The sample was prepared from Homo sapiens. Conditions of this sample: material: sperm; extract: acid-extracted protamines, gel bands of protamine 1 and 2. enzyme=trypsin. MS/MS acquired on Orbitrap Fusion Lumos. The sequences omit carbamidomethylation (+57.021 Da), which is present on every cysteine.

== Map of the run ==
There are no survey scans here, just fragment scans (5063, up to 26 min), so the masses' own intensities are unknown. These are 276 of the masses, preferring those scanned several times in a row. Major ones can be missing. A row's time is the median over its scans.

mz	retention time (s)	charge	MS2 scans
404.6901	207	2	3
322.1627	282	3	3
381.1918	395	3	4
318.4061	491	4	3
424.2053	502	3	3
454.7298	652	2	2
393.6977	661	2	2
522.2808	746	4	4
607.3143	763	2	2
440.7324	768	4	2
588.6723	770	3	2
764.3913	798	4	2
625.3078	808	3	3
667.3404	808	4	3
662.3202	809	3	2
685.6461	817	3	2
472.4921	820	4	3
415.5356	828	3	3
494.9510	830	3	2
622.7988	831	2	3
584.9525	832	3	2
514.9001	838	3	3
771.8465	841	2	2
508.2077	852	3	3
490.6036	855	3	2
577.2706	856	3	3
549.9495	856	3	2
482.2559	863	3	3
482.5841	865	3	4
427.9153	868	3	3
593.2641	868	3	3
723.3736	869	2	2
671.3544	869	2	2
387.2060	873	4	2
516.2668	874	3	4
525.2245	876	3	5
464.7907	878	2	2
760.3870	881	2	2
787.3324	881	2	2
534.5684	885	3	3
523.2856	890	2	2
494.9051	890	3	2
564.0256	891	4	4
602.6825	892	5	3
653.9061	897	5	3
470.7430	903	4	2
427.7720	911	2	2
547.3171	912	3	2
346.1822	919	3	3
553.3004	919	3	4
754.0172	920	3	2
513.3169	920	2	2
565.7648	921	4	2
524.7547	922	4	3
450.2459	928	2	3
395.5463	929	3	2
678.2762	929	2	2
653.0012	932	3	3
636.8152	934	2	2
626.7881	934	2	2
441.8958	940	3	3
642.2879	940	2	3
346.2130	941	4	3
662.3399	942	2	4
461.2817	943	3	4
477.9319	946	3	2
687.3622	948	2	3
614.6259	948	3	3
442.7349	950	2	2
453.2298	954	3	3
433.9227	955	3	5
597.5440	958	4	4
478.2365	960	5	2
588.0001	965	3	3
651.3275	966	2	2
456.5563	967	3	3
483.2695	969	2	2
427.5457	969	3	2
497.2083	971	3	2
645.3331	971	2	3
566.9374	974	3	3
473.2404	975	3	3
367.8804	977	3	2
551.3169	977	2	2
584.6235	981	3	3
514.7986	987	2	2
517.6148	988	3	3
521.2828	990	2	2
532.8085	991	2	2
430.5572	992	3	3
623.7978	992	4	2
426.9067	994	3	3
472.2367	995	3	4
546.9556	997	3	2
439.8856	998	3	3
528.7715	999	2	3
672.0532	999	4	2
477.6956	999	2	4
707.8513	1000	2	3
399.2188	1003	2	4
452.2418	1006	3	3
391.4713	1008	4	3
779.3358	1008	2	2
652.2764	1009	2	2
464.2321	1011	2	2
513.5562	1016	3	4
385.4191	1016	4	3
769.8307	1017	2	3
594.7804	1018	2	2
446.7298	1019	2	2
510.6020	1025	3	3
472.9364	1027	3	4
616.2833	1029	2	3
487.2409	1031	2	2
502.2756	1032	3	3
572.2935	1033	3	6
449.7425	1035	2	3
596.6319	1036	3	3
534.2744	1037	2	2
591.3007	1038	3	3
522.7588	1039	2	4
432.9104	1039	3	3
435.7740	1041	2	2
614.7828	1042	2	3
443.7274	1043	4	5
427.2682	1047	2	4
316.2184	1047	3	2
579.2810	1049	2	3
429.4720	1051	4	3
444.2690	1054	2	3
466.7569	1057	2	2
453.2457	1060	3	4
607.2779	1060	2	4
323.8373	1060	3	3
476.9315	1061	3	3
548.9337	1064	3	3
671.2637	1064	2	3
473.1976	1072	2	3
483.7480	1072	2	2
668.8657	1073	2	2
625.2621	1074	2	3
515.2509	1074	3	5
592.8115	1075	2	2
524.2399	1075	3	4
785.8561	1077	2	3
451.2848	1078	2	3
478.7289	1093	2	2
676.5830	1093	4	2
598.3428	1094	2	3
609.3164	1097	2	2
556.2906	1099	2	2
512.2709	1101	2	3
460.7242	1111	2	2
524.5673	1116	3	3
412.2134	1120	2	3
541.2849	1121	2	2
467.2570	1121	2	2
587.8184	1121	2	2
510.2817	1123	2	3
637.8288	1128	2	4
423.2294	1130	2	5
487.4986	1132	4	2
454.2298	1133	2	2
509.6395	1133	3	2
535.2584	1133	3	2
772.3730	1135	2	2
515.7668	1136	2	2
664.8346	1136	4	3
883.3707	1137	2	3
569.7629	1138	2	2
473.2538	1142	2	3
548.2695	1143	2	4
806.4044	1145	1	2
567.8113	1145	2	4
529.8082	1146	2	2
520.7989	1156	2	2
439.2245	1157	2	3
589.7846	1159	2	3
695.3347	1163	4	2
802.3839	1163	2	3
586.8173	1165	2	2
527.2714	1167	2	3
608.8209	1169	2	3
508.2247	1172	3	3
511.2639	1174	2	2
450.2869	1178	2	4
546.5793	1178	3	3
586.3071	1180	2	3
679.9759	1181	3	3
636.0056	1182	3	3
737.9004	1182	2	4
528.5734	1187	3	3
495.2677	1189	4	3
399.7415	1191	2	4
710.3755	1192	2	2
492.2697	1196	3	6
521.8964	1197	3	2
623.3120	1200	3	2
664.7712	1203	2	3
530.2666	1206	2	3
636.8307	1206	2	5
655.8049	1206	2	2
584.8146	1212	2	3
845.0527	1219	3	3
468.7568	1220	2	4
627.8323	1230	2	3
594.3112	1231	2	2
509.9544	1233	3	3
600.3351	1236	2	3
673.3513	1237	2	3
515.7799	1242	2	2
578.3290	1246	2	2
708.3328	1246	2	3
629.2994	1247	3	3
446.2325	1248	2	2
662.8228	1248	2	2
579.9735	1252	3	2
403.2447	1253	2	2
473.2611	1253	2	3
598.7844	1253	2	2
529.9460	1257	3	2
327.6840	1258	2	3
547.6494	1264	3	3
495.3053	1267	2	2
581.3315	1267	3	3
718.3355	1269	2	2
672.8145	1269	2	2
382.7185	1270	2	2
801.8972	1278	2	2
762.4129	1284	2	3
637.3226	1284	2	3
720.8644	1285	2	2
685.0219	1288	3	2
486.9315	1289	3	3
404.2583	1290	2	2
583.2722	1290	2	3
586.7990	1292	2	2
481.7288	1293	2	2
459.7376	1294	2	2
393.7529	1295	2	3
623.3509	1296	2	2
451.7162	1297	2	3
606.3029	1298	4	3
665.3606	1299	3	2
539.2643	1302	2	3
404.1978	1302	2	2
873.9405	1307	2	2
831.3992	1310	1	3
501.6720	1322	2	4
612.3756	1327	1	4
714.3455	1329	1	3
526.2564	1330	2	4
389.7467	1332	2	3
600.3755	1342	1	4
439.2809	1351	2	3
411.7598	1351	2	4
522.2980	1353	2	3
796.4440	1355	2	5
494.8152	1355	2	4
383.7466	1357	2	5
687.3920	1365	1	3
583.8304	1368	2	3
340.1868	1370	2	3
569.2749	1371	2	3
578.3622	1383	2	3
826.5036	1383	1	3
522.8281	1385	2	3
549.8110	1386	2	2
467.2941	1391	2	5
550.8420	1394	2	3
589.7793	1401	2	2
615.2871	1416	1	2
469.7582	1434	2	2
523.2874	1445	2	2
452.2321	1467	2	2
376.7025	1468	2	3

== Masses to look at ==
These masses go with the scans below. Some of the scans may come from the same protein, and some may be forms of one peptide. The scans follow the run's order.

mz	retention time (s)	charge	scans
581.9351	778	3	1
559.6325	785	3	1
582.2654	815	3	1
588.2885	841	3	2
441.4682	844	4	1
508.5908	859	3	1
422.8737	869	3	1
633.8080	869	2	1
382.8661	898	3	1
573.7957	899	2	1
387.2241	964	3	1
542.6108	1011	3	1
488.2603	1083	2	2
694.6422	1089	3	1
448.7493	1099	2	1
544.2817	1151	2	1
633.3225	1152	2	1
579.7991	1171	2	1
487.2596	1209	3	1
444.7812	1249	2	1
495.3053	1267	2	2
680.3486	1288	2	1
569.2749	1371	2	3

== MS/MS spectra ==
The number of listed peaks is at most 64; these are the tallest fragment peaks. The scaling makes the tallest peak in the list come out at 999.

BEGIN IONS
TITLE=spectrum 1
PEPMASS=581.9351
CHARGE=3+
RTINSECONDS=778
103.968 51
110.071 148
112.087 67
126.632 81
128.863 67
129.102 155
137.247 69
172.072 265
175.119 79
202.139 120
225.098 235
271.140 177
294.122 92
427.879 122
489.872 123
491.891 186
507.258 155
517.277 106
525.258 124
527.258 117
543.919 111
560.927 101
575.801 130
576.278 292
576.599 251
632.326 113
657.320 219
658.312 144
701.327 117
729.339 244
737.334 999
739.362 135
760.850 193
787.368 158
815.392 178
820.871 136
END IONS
Leading candidate: NGVCYHQRPDENVR [0.99]
Source protein: Transmembrane protein 190 (TMEM190, Q8WZ59)
Matched peaks: 110.071: H immonium | 112.087: R-NH3 immonium | 172.072: b(2) | 175.119: y(1) | 271.140: b(3) | 491.891: y(11) 3+ | 507.258: y(8) 2+ | 517.277: y(4) | 543.919: y(13) 3+ | 657.320: y(10) 2+ | 737.334: y(11) 2+

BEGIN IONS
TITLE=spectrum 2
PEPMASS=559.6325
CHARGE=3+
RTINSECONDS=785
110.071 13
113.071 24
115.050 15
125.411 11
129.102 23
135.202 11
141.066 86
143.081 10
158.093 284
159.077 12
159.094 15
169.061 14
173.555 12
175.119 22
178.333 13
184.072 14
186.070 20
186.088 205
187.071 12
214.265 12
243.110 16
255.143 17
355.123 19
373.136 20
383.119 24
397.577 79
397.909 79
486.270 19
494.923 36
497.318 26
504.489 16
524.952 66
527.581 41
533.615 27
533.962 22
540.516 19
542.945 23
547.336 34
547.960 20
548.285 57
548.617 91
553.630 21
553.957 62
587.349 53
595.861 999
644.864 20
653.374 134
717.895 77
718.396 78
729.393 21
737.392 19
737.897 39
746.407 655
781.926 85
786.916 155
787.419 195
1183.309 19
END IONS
Leading candidate: NAGEDPGLARQAPKPR [0.99]
Source protein: Dermcidin (DCD, P81605), a common contaminant
Matched peaks: 158.093: a(2) | 159.077: GE-CO internal | 159.094: a(2) isotope | 169.061: b(2)-NH3 | 175.119: y(1) | 186.088: b(2) | 187.071: GE internal | 243.110: b(3) | 255.143: y(2)-NH3 | 355.123: b(4)-NH3 | 373.136: AGED internal | 497.318: y(4) | 547.336: y(10) 2+ | 553.630: prec-H2O 3+ | 553.957: prec-NH3 3+ | 587.349: y(11)-NH3 2+ | 595.861: y(11) 2+ | 644.864: y(12)-NH3 2+ | 653.374: y(12) 2+ | 717.895: y(13) 2+ | 718.396: y(13) 2+ isotope | 737.897: y(14)-NH3 2+ | 746.407: y(14) 2+ | 781.926: y(15) 2+

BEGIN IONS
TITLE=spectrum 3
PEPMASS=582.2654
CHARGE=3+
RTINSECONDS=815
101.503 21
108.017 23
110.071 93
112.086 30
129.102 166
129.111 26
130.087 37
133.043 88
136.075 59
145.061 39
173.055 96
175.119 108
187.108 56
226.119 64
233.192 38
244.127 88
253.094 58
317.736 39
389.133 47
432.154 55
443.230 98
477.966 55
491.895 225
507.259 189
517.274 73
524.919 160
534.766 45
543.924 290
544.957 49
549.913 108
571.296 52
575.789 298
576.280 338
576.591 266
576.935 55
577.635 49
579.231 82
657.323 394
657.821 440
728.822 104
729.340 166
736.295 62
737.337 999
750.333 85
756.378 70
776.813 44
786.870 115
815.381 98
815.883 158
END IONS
Against scan 1, the neutral mass is about 0.99 Da heavier. Recurring here: scan 1's y(1), y(4), y(8) 2+, y(10) 2+, y(11) 2+, y(11) 3+ and y(13) 3+.
Leading candidate: N[Deamidated]GVCYHQRPDENVR [0.98]
Source protein: Transmembrane protein 190 (TMEM190, Q8WZ59)
Matched peaks: 110.071: H immonium | 112.086: R-NH3 immonium | 133.043: C(cam) immonium | 136.075: Y immonium | 145.061: a(2) | 173.055: b(2) | 175.119: y(1) | 244.127: a(3) | 432.154: b(4) | 443.230: y(7) 2+ | 491.895: y(11) 3+ | 507.259: y(8) 2+ | 517.274: y(4) | 524.919: y(12) 3+ | 543.924: y(13) 3+ | 575.789: y(9) 2+ | 576.591: prec-NH3 3+ | 657.323: y(10) 2+ | 657.821: y(10) 2+ isotope | 728.822: y(11)-NH3 2+ | 737.337: y(11) 2+ | 786.870: y(12) 2+ | 815.381: y(13) 2+ | 815.883: y(13) 2+ isotope

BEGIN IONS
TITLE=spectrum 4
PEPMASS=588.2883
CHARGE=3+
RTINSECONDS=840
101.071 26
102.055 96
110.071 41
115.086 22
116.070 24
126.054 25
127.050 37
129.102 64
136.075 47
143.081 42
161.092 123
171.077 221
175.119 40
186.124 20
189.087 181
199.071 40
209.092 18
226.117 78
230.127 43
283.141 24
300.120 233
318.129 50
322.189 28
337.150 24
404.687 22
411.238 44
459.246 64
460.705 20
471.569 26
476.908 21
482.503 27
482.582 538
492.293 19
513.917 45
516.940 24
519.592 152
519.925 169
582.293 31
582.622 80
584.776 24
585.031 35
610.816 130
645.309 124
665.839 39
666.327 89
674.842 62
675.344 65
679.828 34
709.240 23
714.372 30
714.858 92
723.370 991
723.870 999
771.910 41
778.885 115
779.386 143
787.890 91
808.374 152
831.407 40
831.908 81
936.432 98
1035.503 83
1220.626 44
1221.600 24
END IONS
Leading candidate: TSEPQGKVQYGEHFR [0.99]
Source protein: Protein FAM209A (FAM209A, Q5JX71)
Matched peaks: 101.071: Q immonium | 102.055: E immonium | 110.071: H immonium | 136.075: Y immonium | 161.092: a(2) | 171.077: b(2)-H2O | 175.119: y(1) | 186.124: GK internal | 189.087: b(2) | 226.117: PQ internal | 230.127: y(3) 2+ | 283.141: PQG internal | 300.120: b(3)-H2O | 318.129: b(3) | 322.189: y(2) | 404.687: y(6) 2+ | 411.238: PQGK internal | 459.246: y(3) | 482.582: y(12) 3+ | 610.816: y(10) 2+ | 645.309: y(5) | 665.839: y(11)-H2O 2+ | 666.327: y(11)-NH3 2+ | 674.842: y(11) 2+ | 675.344: y(11) 2+ isotope | 714.372: y(12)-H2O 2+ | 714.858: y(12)-NH3 2+ | 723.370: y(12) 2+ | 723.870: y(12) 2+ isotope | 778.885: y(13)-H2O 2+ | 779.386: y(13)-NH3 2+ | 787.890: y(13) 2+ | 808.374: y(6) | 831.407: y(14) 2+ | 936.432: y(7) | 1035.503: y(8) | 1220.626: y(10)

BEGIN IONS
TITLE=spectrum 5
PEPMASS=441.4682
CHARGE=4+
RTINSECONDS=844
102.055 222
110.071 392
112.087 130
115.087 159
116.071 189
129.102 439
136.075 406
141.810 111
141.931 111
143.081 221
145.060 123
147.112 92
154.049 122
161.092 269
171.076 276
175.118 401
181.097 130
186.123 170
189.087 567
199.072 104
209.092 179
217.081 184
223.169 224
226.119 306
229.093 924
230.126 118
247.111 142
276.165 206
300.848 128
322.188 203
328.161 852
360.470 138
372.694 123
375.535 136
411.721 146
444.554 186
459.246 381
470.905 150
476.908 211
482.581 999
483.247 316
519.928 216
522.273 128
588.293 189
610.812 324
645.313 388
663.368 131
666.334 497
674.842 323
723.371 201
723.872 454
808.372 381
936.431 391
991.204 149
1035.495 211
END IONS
Same neutral mass as scan 4, at another charge and at about the same time. Recurring here: that scan's y(5), y(6), y(7), y(8), y(10) 2+, y(11) 2+, y(12) 2+ and y(12) 3+.
Leading candidate: TSEPQGKVQYGEHFR [0.99]
Source protein: Protein FAM209A (FAM209A, Q5JX71)
Matched peaks: 102.055: E immonium | 110.071: H immonium | 112.087: R-NH3 immonium | 136.075: Y immonium | 161.092: a(2) | 171.076: b(2)-H2O | 175.118: y(1) | 186.123: GK internal | 189.087: b(2) | 199.072: SE-H2O internal | 217.081: SE internal | 226.119: PQ internal | 230.126: y(3) 2+ | 322.188: y(2) | 459.246: y(3) | 482.581: y(12) 3+ | 588.293: y(4) | 610.812: y(10) 2+ | 645.313: y(5) | 666.334: y(11)-NH3 2+ | 674.842: y(11) 2+ | 723.371: y(12) 2+ | 808.372: y(6) | 936.431: y(7) | 1035.495: y(8)

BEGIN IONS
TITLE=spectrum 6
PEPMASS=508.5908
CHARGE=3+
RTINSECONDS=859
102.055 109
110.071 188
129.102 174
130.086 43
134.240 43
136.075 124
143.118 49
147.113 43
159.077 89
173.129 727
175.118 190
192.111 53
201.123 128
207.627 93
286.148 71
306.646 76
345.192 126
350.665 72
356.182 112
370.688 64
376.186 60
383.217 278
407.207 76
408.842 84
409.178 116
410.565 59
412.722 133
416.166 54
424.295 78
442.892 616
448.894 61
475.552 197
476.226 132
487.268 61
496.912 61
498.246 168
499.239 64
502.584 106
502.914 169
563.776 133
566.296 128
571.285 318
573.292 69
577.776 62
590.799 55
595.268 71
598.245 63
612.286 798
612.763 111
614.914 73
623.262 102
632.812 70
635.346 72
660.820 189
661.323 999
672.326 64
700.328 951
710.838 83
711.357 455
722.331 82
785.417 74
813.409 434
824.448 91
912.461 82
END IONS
Leading candidate: RTSPEELVNDHAR [0.99]
Source protein: Sperm protein associated with the nucleus on the X chromosome C (SPANXC, Q9NY87) (or a close relative)
Matched peaks: 102.055: E immonium | 110.071: H immonium | 175.118: y(1) | 192.111: y(3) 2+ | 286.148: b(5) 2+ | 306.646: y(5) 2+ | 345.192: b(3) | 350.665: b(6) 2+ | 356.182: y(6) 2+ | 383.217: y(3) | 407.207: b(7) 2+ | 412.722: y(7) 2+ | 498.246: y(4) | 502.584: prec-H2O 3+ | 502.914: prec-NH3 3+ | 571.285: b(5) | 595.268: y(5)-NH3 | 612.286: y(5) | 700.328: b(6) | 711.357: y(6) | 785.417: a(7) | 813.409: b(7) | 824.448: y(7) | 912.461: b(8)

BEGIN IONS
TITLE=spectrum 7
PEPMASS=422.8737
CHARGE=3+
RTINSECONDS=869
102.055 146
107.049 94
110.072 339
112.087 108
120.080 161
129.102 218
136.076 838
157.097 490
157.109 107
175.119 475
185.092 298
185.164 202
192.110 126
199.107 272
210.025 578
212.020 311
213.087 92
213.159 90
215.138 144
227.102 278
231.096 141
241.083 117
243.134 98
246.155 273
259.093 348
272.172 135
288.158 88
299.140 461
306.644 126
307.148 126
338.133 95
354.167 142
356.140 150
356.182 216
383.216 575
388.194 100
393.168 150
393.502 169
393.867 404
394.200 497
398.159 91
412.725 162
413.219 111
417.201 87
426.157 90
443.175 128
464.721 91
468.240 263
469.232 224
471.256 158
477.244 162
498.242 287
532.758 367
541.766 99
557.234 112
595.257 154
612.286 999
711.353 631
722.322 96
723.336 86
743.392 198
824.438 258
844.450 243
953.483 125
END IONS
Compared with scan 6, this peptide measures about 257.15 Da lighter. The peaks in common include scan 6's y(3) 2+, y(4), y(5), y(5) 2+, y(6), y(6) 2+, y(7) and y(7) 2+. Moved by the same mass: scan 6's b(6) to 443.175 (b(4) here).
Leading candidate: SPEELVNDHAR [0.99]
Source protein: Sperm protein associated with the nucleus on the X chromosome C (SPANXC, Q9NY87) (or a close relative)
Matched peaks: 102.055: E immonium | 110.072: H immonium | 112.087: R-NH3 immonium | 157.097: a(2) | 157.109: y(1)-H2O | 175.119: y(1) | 185.092: b(2) | 185.164: LV-CO internal | 192.110: y(3) 2+ | 199.107: PE-CO internal | 213.159: LV internal | 215.138: EL-CO internal | 227.102: PE internal | 231.096: EE-CO internal | 241.083: EE-H2O internal | 243.134: EL internal | 246.155: y(2) | 259.093: EE internal | 306.644: y(5) 2+ | 356.182: y(6) 2+ | 383.216: y(3) | 412.725: y(7) 2+ | 417.201: prec-NH3 3+ | 443.175: b(4) | 468.240: y(8)-H2O 2+ | 469.232: PEEL internal | 477.244: y(8) 2+ | 498.242: y(4) | 532.758: y(9)-H2O 2+ | 541.766: y(9) 2+ | 595.257: y(5)-NH3 | 612.286: y(5) | 711.353: y(6) | 824.438: y(7) | 953.483: y(8)

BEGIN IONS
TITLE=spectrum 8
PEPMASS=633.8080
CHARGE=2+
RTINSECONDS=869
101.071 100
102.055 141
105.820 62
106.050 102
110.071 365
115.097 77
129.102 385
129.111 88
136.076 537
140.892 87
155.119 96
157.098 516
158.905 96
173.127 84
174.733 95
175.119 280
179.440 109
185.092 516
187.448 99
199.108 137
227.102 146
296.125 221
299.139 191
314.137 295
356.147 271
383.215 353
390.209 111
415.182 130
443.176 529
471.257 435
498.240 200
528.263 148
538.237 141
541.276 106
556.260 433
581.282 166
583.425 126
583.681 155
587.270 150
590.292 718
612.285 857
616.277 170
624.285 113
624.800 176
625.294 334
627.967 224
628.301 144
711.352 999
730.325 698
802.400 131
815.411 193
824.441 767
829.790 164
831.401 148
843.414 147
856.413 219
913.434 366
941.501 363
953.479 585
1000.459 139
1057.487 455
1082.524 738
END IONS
Same neutral mass as scan 7, in a different charge state and at about the same time. Shared peaks include that scan's b(4), y(1), y(3), y(4), y(5), y(6), y(7) and y(8).
Leading candidate: SPEELVNDHAR [0.99]
Source protein: Sperm protein associated with the nucleus on the X chromosome C (SPANXC, Q9NY87) (or a close relative)
Matched peaks: 102.055: E immonium | 110.071: H immonium | 157.098: a(2) | 175.119: y(1) | 185.092: b(2) | 199.108: PE-CO internal | 227.102: PE internal | 296.125: b(3)-H2O | 314.137: b(3) | 356.147: PEE internal | 383.215: y(3) | 415.182: a(4) | 443.176: b(4) | 498.240: y(4) | 528.263: a(5) | 538.237: b(10)-NH3 2+ | 556.260: b(5) | 581.282: y(10)-H2O 2+ | 590.292: y(10) 2+ | 612.285: y(5) | 624.800: prec-H2O 2+ | 625.294: prec-NH3 2+ | 711.352: y(6) | 824.441: y(7) | 953.479: y(8) | 1082.524: y(9)

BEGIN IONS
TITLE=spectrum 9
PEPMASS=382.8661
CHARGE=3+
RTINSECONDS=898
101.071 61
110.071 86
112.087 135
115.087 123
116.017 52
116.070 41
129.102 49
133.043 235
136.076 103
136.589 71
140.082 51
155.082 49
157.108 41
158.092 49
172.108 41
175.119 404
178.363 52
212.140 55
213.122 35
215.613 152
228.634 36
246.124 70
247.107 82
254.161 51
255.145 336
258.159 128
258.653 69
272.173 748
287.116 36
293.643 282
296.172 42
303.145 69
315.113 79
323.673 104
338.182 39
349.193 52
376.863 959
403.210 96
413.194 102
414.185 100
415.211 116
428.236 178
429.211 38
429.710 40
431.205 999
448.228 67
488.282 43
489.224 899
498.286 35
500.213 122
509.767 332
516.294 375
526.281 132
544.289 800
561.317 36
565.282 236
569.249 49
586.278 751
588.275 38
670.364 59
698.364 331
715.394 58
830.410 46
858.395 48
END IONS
Leading candidate: QYRLPGCPR [0.99]
Source protein: Serine protease inhibitor Kazal-type 2 (SPINK2, P20155)
Matched peaks: 101.071: a(1) | 112.087: R-NH3 immonium | 133.043: C(cam) immonium | 136.076: Y immonium | 136.589: y(2) 2+ | 155.082: PG internal | 157.108: y(1)-H2O | 158.092: y(1)-NH3 | 175.119: y(1) | 215.613: b(3)-H2O 2+ | 254.161: y(2)-H2O | 255.145: y(2)-NH3 | 272.173: y(2) | 293.643: y(5) 2+ | 315.113: PGC internal | 349.193: b(6)-H2O 2+ | 376.863: prec-H2O 3+ | 428.236: y(7) 2+ | 429.211: b(7)-H2O 2+ | 429.710: b(7)-H2O 2+ isotope | 431.205: b(3)-NH3 | 448.228: b(3) | 489.224: y(4) | 509.767: y(8) 2+ | 544.289: b(4)-NH3 | 561.317: b(4) | 569.249: y(5)-NH3 | 586.278: y(5) | 698.364: b(6)-NH3 | 715.394: b(6) | 858.395: b(7)-NH3

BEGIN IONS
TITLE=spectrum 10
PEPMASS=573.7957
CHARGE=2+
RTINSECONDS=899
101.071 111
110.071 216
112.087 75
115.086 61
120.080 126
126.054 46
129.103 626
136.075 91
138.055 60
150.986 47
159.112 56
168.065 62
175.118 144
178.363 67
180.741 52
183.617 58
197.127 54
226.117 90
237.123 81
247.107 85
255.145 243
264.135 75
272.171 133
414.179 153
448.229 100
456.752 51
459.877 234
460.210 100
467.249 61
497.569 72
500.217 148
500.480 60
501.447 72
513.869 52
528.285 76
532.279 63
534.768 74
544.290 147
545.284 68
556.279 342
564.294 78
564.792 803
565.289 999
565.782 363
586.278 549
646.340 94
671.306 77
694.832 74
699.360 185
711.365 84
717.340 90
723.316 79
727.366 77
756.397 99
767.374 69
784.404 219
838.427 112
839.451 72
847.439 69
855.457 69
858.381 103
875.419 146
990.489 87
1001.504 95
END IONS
The same neutral mass as scan 9, at another charge and at about the same time. Recurring here: scan 9's b(3), y(1), y(2) and y(5).
Leading candidate: QYRLPGCPR [0.99]
Source protein: Serine protease inhibitor Kazal-type 2 (SPINK2, P20155)
Matched peaks: 101.071: a(1) | 112.087: R-NH3 immonium | 136.075: Y immonium | 175.118: y(1) | 255.145: y(2)-NH3 | 264.135: a(2) | 272.171: y(2) | 448.229: b(3) | 544.290: b(4)-NH3 | 564.792: prec-H2O 2+ | 565.289: prec-NH3 2+ | 586.278: y(5) | 699.360: y(6) | 838.427: y(7)-NH3 | 855.457: y(7) | 858.381: b(7)-NH3 | 875.419: b(7) | 1001.504: y(8)-NH3

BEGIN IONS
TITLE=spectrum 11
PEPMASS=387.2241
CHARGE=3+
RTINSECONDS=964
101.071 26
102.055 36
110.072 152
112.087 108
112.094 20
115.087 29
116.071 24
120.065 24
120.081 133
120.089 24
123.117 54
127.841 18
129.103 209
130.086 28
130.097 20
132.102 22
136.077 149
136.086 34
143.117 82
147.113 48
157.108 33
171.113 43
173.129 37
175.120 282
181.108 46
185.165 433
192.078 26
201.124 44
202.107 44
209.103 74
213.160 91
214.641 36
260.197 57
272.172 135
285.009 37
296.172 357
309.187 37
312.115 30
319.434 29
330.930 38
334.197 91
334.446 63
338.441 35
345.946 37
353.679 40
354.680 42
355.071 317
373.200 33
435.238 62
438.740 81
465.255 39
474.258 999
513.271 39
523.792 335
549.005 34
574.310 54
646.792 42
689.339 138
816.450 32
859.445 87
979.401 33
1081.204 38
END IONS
Leading candidate: LVAGIDRYPR [0.99]
Source protein: Large ribosomal subunit protein eL27 (RPL27, P61353)
Matched peaks: 112.087: R-NH3 immonium | 136.077: Y immonium | 143.117: VA-CO internal | 157.108: y(1)-H2O | 171.113: VA internal | 175.120: y(1) | 185.165: a(2) | 213.160: b(2) | 272.172: y(2) | 296.172: y(4) 2+ | 435.238: y(3) | 438.740: y(7) 2+ | 465.255: y(8)-H2O 2+ | 474.258: y(8) 2+ | 523.792: y(9) 2+ | 574.310: y(4)-NH3 | 689.339: y(5)-NH3 | 859.445: y(7)-NH3

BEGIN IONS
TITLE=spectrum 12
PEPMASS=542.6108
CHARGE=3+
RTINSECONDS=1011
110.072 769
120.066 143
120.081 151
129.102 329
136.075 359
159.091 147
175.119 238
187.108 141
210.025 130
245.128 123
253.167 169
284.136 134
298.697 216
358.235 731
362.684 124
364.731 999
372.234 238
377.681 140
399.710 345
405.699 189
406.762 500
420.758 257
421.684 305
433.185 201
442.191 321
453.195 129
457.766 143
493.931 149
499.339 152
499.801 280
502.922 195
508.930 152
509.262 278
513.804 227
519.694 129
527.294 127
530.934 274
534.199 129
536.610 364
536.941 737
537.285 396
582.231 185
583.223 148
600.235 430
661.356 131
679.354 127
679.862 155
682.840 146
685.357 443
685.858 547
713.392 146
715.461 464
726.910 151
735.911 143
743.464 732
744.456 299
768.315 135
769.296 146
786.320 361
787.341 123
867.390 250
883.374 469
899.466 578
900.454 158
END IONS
Leading candidate: IRTKPFPWGDGNHT [0.99]
Source protein: Cytochrome c oxidase subunit 6A1, mitochondrial (COX6A1, P12074)
Matched peaks: 110.072: H immonium | 120.066: y(1) | 120.081: F immonium | 159.091: W immonium | 253.167: b(2)-NH3 | 298.697: b(5) 2+ | 372.234: b(6) 2+ | 420.758: b(7) 2+ | 433.185: y(8)-H2O 2+ | 442.191: y(8) 2+ | 499.339: b(4) | 513.804: b(8) 2+ | 536.610: prec-H2O 3+ | 536.941: prec-NH3 3+ | 582.231: y(6)-H2O | 600.235: y(6) | 685.357: b(12) 2+ | 685.858: b(12) 2+ isotope | 715.461: a(6) | 743.464: b(6) | 768.315: y(7)-H2O | 769.296: y(7)-NH3 | 786.320: y(7) | 883.374: y(8)

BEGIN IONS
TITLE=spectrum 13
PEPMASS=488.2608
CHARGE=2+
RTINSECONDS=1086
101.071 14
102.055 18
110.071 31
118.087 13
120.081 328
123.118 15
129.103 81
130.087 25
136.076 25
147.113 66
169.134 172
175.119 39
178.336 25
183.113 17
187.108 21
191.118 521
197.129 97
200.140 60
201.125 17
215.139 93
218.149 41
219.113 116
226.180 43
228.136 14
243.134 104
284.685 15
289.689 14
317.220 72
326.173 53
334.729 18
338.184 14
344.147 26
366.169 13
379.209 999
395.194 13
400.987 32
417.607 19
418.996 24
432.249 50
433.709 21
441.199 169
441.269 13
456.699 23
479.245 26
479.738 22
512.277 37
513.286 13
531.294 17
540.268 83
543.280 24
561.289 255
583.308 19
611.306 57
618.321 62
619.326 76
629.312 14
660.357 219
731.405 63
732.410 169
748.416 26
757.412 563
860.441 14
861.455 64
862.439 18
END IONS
Leading candidate: AFPVEDVAK [0.99]
Source protein: Isoform 3 of Calcium-binding tyrosine phosphorylation-regulated protein (CABYR, O75952-3)
Matched peaks: 102.055: E immonium | 120.081: F immonium | 129.103: y(1)-H2O | 130.087: y(1)-NH3 | 147.113: y(1) | 169.134: PV-CO internal | 191.118: a(2) | 197.129: PV internal | 200.140: y(2)-H2O | 201.125: y(2)-NH3 | 218.149: y(2) | 219.113: b(2) | 317.220: y(3) | 326.173: PVE internal | 344.147: VED internal | 379.209: y(7) 2+ | 432.249: y(4) | 441.199: PVED internal | 540.268: PVEDV internal | 543.280: y(5)-H2O | 561.289: y(5) | 611.306: PVEDVA internal | 660.357: y(6) | 757.412: y(7)

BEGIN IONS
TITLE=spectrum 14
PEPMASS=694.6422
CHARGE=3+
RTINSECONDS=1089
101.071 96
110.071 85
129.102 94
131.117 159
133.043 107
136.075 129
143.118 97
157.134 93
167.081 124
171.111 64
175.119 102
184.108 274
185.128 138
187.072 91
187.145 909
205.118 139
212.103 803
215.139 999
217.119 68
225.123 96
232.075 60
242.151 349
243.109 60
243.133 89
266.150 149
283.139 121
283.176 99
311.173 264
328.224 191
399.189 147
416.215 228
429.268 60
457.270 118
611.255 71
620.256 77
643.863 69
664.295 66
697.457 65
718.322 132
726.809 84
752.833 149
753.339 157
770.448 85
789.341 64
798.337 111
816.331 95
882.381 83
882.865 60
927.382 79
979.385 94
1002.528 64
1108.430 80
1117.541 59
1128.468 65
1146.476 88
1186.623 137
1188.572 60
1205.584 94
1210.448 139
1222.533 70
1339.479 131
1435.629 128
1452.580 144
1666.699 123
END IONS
Leading candidate: TLLEGEESRM[Oxidation]SGECAPNVS [0.90]
Source protein: Keratin, type II cytoskeletal 1 (KRT1, P04264) (or a close relative), a common contaminant
Matched peaks: 133.043: C(cam) immonium | 187.145: a(2) | 205.118: y(2) | 215.139: b(2) | 283.139: APN internal | 311.173: PNV internal | 328.224: b(3) | 399.189: y(4)-NH3 | 416.215: y(4) | 429.268: a(4) | 457.270: b(4) | 718.322: b(13) 2+ | 789.341: b(14)-H2O 2+ | 798.337: b(14) 2+ | 816.331: y(8)-NH3 | 882.381: b(16) 2+ | 1435.629: b(13) | 1666.699: b(15)

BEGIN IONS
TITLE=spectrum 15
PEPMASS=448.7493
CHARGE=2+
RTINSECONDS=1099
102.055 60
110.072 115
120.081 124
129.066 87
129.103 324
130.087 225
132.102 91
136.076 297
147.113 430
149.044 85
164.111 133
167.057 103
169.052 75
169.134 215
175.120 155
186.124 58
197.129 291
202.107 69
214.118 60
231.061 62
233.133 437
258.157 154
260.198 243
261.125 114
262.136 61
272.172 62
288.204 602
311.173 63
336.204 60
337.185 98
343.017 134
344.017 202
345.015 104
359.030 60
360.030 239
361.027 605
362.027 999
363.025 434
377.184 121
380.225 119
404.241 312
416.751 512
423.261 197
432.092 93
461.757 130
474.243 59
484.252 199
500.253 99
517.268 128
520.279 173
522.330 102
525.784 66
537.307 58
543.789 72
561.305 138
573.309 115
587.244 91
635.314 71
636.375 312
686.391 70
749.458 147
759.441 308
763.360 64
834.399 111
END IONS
Leading candidate: M[Oxidation]LNVYLK [0.99]
Source protein: Cytochrome c oxidase subunit 6A1, mitochondrial (COX6A1, P12074)
Matched peaks: 129.103: y(1)-H2O | 130.087: y(1)-NH3 | 136.076: Y immonium | 147.113: y(1) | 197.129: b(2)-CH4SO | 233.133: a(2) | 260.198: y(2) | 261.125: b(2) | 311.173: b(3)-CH4SO | 377.184: NVY internal | 416.751: prec-CH4SO 2+ | 423.261: y(3) | 474.243: b(4) | 522.330: y(4) | 573.309: b(5)-CH4SO | 636.375: y(5) | 686.391: b(6)-CH4SO | 749.458: y(6)

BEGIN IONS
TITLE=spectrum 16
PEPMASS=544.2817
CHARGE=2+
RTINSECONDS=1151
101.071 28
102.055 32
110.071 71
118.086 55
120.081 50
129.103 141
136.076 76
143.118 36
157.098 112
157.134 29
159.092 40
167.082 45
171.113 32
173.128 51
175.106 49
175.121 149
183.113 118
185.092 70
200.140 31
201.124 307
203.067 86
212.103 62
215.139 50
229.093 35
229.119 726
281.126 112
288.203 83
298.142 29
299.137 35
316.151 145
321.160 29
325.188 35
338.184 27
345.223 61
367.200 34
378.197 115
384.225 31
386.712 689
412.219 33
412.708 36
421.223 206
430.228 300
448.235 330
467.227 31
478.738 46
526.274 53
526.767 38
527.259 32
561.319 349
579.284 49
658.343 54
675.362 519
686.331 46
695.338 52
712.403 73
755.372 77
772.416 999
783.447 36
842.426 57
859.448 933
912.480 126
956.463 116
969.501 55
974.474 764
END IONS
Leading candidate: IDSPNLCLR [0.99]
Source protein: Transmembrane protein 190 (TMEM190, Q8WZ59)
Matched peaks: 157.098: SP-CO internal | 167.082: SP-H2O internal | 175.121: y(1) | 185.092: SP internal | 201.124: a(2) | 203.067: DS internal | 212.103: PN internal | 229.119: b(2) | 281.126: SPN-H2O internal | 288.203: y(2) | 298.142: b(3)-H2O | 299.137: SPN internal | 316.151: b(3) | 325.188: PNL internal | 338.184: y(5) 2+ | 378.197: y(6)-NH3 2+ | 386.712: y(6) 2+ | 412.219: SPNL internal | 421.223: y(7)-H2O 2+ | 430.228: y(7) 2+ | 448.235: y(3) | 478.738: y(8)-H2O 2+ | 561.319: y(4) | 675.362: y(5) | 772.416: y(6) | 842.426: y(7)-NH3 | 859.448: y(7) | 956.463: y(8)-H2O | 974.474: y(8)

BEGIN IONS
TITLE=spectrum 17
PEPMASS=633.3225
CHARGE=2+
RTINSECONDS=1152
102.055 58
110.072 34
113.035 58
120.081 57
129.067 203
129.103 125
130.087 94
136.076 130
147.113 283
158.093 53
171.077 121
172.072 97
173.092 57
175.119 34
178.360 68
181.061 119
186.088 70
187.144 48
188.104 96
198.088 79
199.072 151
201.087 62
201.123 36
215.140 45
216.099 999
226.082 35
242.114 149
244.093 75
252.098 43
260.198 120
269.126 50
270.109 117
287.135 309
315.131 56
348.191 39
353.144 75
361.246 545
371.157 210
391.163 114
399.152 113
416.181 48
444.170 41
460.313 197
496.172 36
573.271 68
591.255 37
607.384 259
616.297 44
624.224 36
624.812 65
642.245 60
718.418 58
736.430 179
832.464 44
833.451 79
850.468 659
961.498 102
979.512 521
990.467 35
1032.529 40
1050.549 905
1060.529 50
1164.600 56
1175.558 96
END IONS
Leading candidate: TNAENEFVTIK [0.99]
Source protein: Keratin, type II cytoskeletal 1 (KRT1, P04264) (or a close relative), a common contaminant
Matched peaks: 102.055: E immonium | 120.081: F immonium | 129.103: y(1)-H2O | 130.087: y(1)-NH3 | 147.113: y(1) | 158.093: NA-CO internal | 173.092: AE-CO internal | 186.088: NA internal | 187.144: TI-CO internal | 188.104: a(2) | 198.088: b(2)-H2O | 199.072: b(2)-NH3 | 201.087: AE internal | 201.123: VT internal | 215.140: TI internal | 216.099: b(2) | 226.082: EN-H2O internal | 244.093: EN internal | 260.198: y(2) | 269.126: b(3)-H2O | 270.109: b(3)-NH3 | 287.135: b(3) | 315.131: NAE internal | 348.191: FVT internal | 361.246: y(3) | 391.163: NEF internal | 399.152: b(4)-NH3 | 416.181: b(4) | 460.313: y(4) | 607.384: y(5) | 624.812: prec-NH3 2+ | 642.245: b(6)-NH3 | 718.418: y(6)-H2O | 736.430: y(6) | 832.464: y(7)-H2O | 833.451: y(7)-NH3 | 850.468: y(7) | 961.498: y(8)-H2O | 979.512: y(8) | 1032.529: y(9)-H2O | 1050.549: y(9) | 1164.600: y(10)

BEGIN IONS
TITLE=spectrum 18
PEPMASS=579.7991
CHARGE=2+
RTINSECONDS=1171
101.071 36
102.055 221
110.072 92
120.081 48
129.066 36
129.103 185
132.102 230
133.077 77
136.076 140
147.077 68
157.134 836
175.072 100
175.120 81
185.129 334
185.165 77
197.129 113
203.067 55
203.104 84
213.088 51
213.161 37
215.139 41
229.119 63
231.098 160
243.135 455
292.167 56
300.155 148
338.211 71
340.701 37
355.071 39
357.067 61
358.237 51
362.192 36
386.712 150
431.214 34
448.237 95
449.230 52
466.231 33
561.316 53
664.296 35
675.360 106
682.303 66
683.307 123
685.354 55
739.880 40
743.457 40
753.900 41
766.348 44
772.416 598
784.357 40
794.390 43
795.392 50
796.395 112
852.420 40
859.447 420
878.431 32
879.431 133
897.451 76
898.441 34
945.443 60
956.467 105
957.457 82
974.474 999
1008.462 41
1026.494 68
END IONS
Against scan 16, this peptide measures about 71.03 Da heavier. Shared peaks include scan 16's y(1), y(3), y(4), y(5), y(6), y(6) 2+, y(7) and y(8). Shifted by that mass: that scan's b(2) to 300.155 (b(3) here).
Leading candidate: AIDSPNLCLR [0.99]
Source protein: Transmembrane protein 190 (TMEM190, Q8WZ59)
Matched peaks: 157.134: a(2) | 175.072: DS-CO internal | 175.120: y(1) | 185.129: b(2) | 203.067: DS internal | 229.119: ID internal | 300.155: b(3) | 386.712: y(6) 2+ | 431.214: y(3)-NH3 | 448.237: y(3) | 466.231: b(5)-H2O | 561.316: y(4) | 675.360: y(5) | 772.416: y(6) | 859.447: y(7) | 956.467: y(8)-H2O | 957.457: y(8)-NH3 | 974.474: y(8)

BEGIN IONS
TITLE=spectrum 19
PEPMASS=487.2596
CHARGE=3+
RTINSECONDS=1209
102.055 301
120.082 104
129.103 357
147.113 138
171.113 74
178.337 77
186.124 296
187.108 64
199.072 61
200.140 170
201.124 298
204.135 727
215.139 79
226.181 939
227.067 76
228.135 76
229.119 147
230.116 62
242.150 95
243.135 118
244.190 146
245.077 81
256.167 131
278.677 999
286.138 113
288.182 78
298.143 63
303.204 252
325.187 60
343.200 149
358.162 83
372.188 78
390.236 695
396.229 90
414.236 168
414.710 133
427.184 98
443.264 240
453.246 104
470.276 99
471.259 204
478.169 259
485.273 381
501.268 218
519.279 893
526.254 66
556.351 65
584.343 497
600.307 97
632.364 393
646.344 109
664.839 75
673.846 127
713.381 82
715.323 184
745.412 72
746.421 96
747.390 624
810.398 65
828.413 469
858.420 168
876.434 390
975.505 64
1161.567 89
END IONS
Leading candidate: LGKDAVEDLESVGK [0.99]
Source protein: Dermcidin (DCD, P81605), a common contaminant
Matched peaks: 102.055: E immonium | 129.103: y(1)-H2O | 147.113: y(1) | 171.113: b(2) | 186.124: y(2)-H2O | 187.108: y(2)-NH3 | 201.124: VE-CO internal | 204.135: y(2) | 215.139: LE-CO internal | 227.067: ED-H2O internal | 229.119: VE internal | 243.135: LE internal | 245.077: ED internal | 303.204: y(3) | 358.162: EDL internal | 372.188: GKDA internal | 390.236: y(4) | 396.229: b(4)-H2O | 414.236: b(4) | 414.710: b(8) 2+ | 485.273: b(5) | 501.268: y(5)-H2O | 519.279: y(5) | 556.351: a(6) | 584.343: b(6) | 632.364: y(6) | 664.839: y(13)-H2O 2+ | 673.846: y(13) 2+ | 713.381: b(7) | 747.390: y(7) | 810.398: b(8)-H2O | 828.413: b(8) | 858.420: y(8)-H2O | 876.434: y(8) | 975.505: y(9) | 1161.567: y(11)

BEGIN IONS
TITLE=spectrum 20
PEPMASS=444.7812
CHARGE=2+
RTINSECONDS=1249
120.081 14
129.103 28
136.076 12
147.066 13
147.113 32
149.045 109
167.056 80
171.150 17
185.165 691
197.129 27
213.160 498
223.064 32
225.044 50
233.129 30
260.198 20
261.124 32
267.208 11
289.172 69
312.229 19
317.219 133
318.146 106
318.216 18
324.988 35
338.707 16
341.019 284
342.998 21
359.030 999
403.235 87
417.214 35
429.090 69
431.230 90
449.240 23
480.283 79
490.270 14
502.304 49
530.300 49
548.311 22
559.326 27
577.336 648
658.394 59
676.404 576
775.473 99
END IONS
Leading candidate: LVVPYGLK [0.99]
Source protein: Isoform 3 of Calcium-binding tyrosine phosphorylation-regulated protein (CABYR, O75952-3) (or a close relative)
Matched peaks: 129.103: y(1)-H2O | 136.076: Y immonium | 147.113: y(1) | 185.165: a(2) | 197.129: VP internal | 213.160: b(2) | 233.129: PY-CO internal | 260.198: y(2) | 261.124: PY internal | 289.172: y(5) 2+ | 312.229: b(3) | 317.219: y(3) | 318.146: PYG internal | 338.707: y(6) 2+ | 417.214: VPYG internal | 431.230: PYGL internal | 480.283: y(4) | 577.336: y(5) | 676.404: y(6) | 775.473: y(7)

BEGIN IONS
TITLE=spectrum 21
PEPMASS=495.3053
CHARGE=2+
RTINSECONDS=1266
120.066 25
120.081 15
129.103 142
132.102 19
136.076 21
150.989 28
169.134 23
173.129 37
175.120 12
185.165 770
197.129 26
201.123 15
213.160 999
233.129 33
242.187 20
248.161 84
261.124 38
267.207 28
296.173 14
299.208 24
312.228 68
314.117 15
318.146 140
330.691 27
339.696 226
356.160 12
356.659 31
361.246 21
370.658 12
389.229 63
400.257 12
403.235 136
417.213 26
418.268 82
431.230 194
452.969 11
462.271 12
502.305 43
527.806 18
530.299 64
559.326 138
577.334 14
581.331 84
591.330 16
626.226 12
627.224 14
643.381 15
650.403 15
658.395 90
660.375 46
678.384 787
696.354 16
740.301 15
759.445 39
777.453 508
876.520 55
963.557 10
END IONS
Relative to scan 20, the neutral mass is about 101.05 Da heavier. Recurring here: that scan's b(2) and b(3). Moved by the same mass: that scan's y(1) to 248.161 (y(2) here), y(2) to 361.246 (y(3) here), y(3) to 418.268 (y(4) here), y(4) to 581.331 (y(5) here), y(5) to 678.384 (y(6) here).
Leading candidate: LVVPYGLKT [0.99]
Source protein: Isoform 3 of Calcium-binding tyrosine phosphorylation-regulated protein (CABYR, O75952-3) (or a close relative)
Matched peaks: 120.066: y(1) | 136.076: Y immonium | 169.134: VP-CO internal | 185.165: a(2) | 197.129: VP internal | 201.123: y(4)-NH3 2+ | 213.160: b(2) | 233.129: PY-CO internal | 242.187: LK internal | 248.161: y(2) | 261.124: PY internal | 299.208: GLK internal | 312.228: b(3) | 318.146: PYG internal | 330.691: y(6)-H2O 2+ | 339.696: y(6) 2+ | 361.246: y(3) | 389.229: y(7) 2+ | 400.257: y(4)-H2O | 417.213: VPYG internal | 418.268: y(4) | 431.230: PYGL internal | 462.271: YGLK internal | 559.326: PYGLK internal | 581.331: y(5) | 660.375: y(6)-H2O | 678.384: y(6) | 759.445: y(7)-H2O | 777.453: y(7) | 876.520: y(8)

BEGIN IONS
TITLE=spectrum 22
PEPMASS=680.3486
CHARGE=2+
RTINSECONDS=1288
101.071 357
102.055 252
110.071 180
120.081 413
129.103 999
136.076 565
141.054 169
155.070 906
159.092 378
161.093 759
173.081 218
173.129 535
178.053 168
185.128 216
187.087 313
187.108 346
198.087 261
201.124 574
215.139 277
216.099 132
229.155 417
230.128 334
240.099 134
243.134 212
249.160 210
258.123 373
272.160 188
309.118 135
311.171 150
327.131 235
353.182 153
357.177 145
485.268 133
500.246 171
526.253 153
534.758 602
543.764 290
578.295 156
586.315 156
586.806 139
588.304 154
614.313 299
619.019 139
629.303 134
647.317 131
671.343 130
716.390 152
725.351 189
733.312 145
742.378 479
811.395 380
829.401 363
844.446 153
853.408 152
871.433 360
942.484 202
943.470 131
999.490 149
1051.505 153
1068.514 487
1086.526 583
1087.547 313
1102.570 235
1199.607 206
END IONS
Leading candidate: AWKQDLEQSLAA [0.99]
Source protein: Ciliary microtubule inner protein 3 (CIMIP3, X6R8D5)
Matched peaks: 101.071: Q immonium | 102.055: E immonium | 159.092: W immonium | 161.093: y(2) | 230.128: a(2) | 258.123: b(2) | 272.160: SLA internal | 357.177: QDL internal | 485.268: KQDL internal | 500.246: b(8) 2+ | 534.758: b(9)-H2O 2+ | 543.764: b(9) 2+ | 629.303: b(5) | 671.343: prec-H2O 2+ | 725.351: b(6)-NH3 | 742.378: b(6) | 829.401: y(8)-NH3 | 853.408: b(7)-H2O | 871.433: b(7) | 999.490: b(8) | 1068.514: b(9)-H2O | 1086.526: b(9) | 1102.570: y(10) | 1199.607: b(10)

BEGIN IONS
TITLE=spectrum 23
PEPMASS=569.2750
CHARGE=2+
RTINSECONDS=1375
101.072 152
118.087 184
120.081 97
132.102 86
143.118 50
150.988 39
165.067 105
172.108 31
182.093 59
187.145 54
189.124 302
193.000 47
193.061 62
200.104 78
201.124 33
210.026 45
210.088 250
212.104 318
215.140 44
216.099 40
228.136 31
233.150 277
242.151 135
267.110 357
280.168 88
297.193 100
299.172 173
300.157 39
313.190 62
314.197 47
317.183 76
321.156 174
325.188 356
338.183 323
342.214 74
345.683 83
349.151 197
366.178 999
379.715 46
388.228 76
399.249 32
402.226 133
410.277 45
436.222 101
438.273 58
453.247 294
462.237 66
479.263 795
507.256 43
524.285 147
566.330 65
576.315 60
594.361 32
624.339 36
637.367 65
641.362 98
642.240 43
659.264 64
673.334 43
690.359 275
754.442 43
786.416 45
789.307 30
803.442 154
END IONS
Relative to scan 17, this peptide measures about 128.10 Da lighter. The peaks in common include scan 17's b(2). Shifted by that mass: that scan's y(2) to 132.102 (y(1) here), y(3) to 233.150 (y(2) here).
Leading candidate: TNAENEFVTI [0.70]
Source protein: Keratin, type II cytoskeletal 1 (KRT1, P04264) (or a close relative), a common contaminant, if the peptide is right
Matched peaks: 120.081: F immonium | 132.102: y(1) | 215.140: y(2)-H2O | 216.099: b(2) | 233.150: y(2) | 642.240: b(6)-NH3 | 659.264: b(6) | 789.307: b(7)-NH3

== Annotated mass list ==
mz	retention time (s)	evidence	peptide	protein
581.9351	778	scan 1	NGVCYHQRPDENVR	TMEM190
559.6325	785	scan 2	NAGEDPGLARQAPKPR	DCD, a contaminant
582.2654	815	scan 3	N[Deamidated]GVCYHQRPDENVR	TMEM190
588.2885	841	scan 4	TSEPQGKVQYGEHFR	FAM209A
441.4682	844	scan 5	TSEPQGKVQYGEHFR	FAM209A
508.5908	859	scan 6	RTSPEELVNDHAR	SPANXC (or a close relative)
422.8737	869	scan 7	SPEELVNDHAR	SPANXC (or a close relative)
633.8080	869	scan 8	SPEELVNDHAR	SPANXC (or a close relative)
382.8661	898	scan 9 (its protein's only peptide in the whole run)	QYRLPGCPR	SPINK2 (rests on one peptide)
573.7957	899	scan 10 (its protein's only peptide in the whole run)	QYRLPGCPR	SPINK2 (rests on one peptide)
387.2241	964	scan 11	LVAGIDRYPR	RPL27
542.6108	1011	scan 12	IRTKPFPWGDGNHT	COX6A1
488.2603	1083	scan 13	AFPVEDVAK	CABYR
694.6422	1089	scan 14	TLLEGEESRM[Oxidation]SGECAPNVS	KRT1 (or a close relative), a contaminant
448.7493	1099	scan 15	M[Oxidation]LNVYLK	COX6A1
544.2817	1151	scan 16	IDSPNLCLR	TMEM190
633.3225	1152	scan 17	TNAENEFVTIK	KRT1 (or a close relative), a contaminant
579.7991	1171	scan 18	AIDSPNLCLR	TMEM190
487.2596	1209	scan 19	LGKDAVEDLESVGK	DCD, a contaminant
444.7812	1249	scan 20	LVVPYGLK	CABYR (or a close relative)
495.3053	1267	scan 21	LVVPYGLKT	CABYR (or a close relative)
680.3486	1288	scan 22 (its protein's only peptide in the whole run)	AWKQDLEQSLAA	CIMIP3 (rests on one peptide)
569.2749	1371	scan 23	TNAENEFVTI (uncertain)	KRT1 (or a close relative), a contaminant, if the peptide is right

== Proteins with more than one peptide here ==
- Scans 1, 3, 16 and 18: 3 peptides of Transmembrane protein 190 (TMEM190, Q8WZ59). These scans cover residues 48-57 and 64-77 of its 177 residues.
- Scans 2 and 19: 2 peptides of Dermcidin (DCD, P81605), a common contaminant. These scans cover residues 44-59 and 83-96 of its 110 residues.
- Scans 6, 7 and 8: 2 peptides of Sperm protein associated with the nucleus on the X chromosome C (SPANXC, Q9NY87). These scans cover residues 61-73 of its 97 residues. Each could also come from a close relative.
- Scans 12 and 15: 2 peptides of Cytochrome c oxidase subunit 6A1, mitochondrial (COX6A1, P12074). These scans cover residues 54-60 and 79-92 of its 109 residues.
- Scans 13, 20 and 21: 3 peptides of Isoform 3 of Calcium-binding tyrosine phosphorylation-regulated protein (CABYR, O75952-3). These scans cover residues 8-16 and 335-343 of its 379 residues. 2 of the peptides could also come from a close relative.
- Scans 14 and 17: 2 peptides of Keratin, type II cytoskeletal 1 (KRT1, P04264), a common contaminant. These scans cover residues 278-288 and 484-502 of its 644 residues. Scan 23 may belong here too.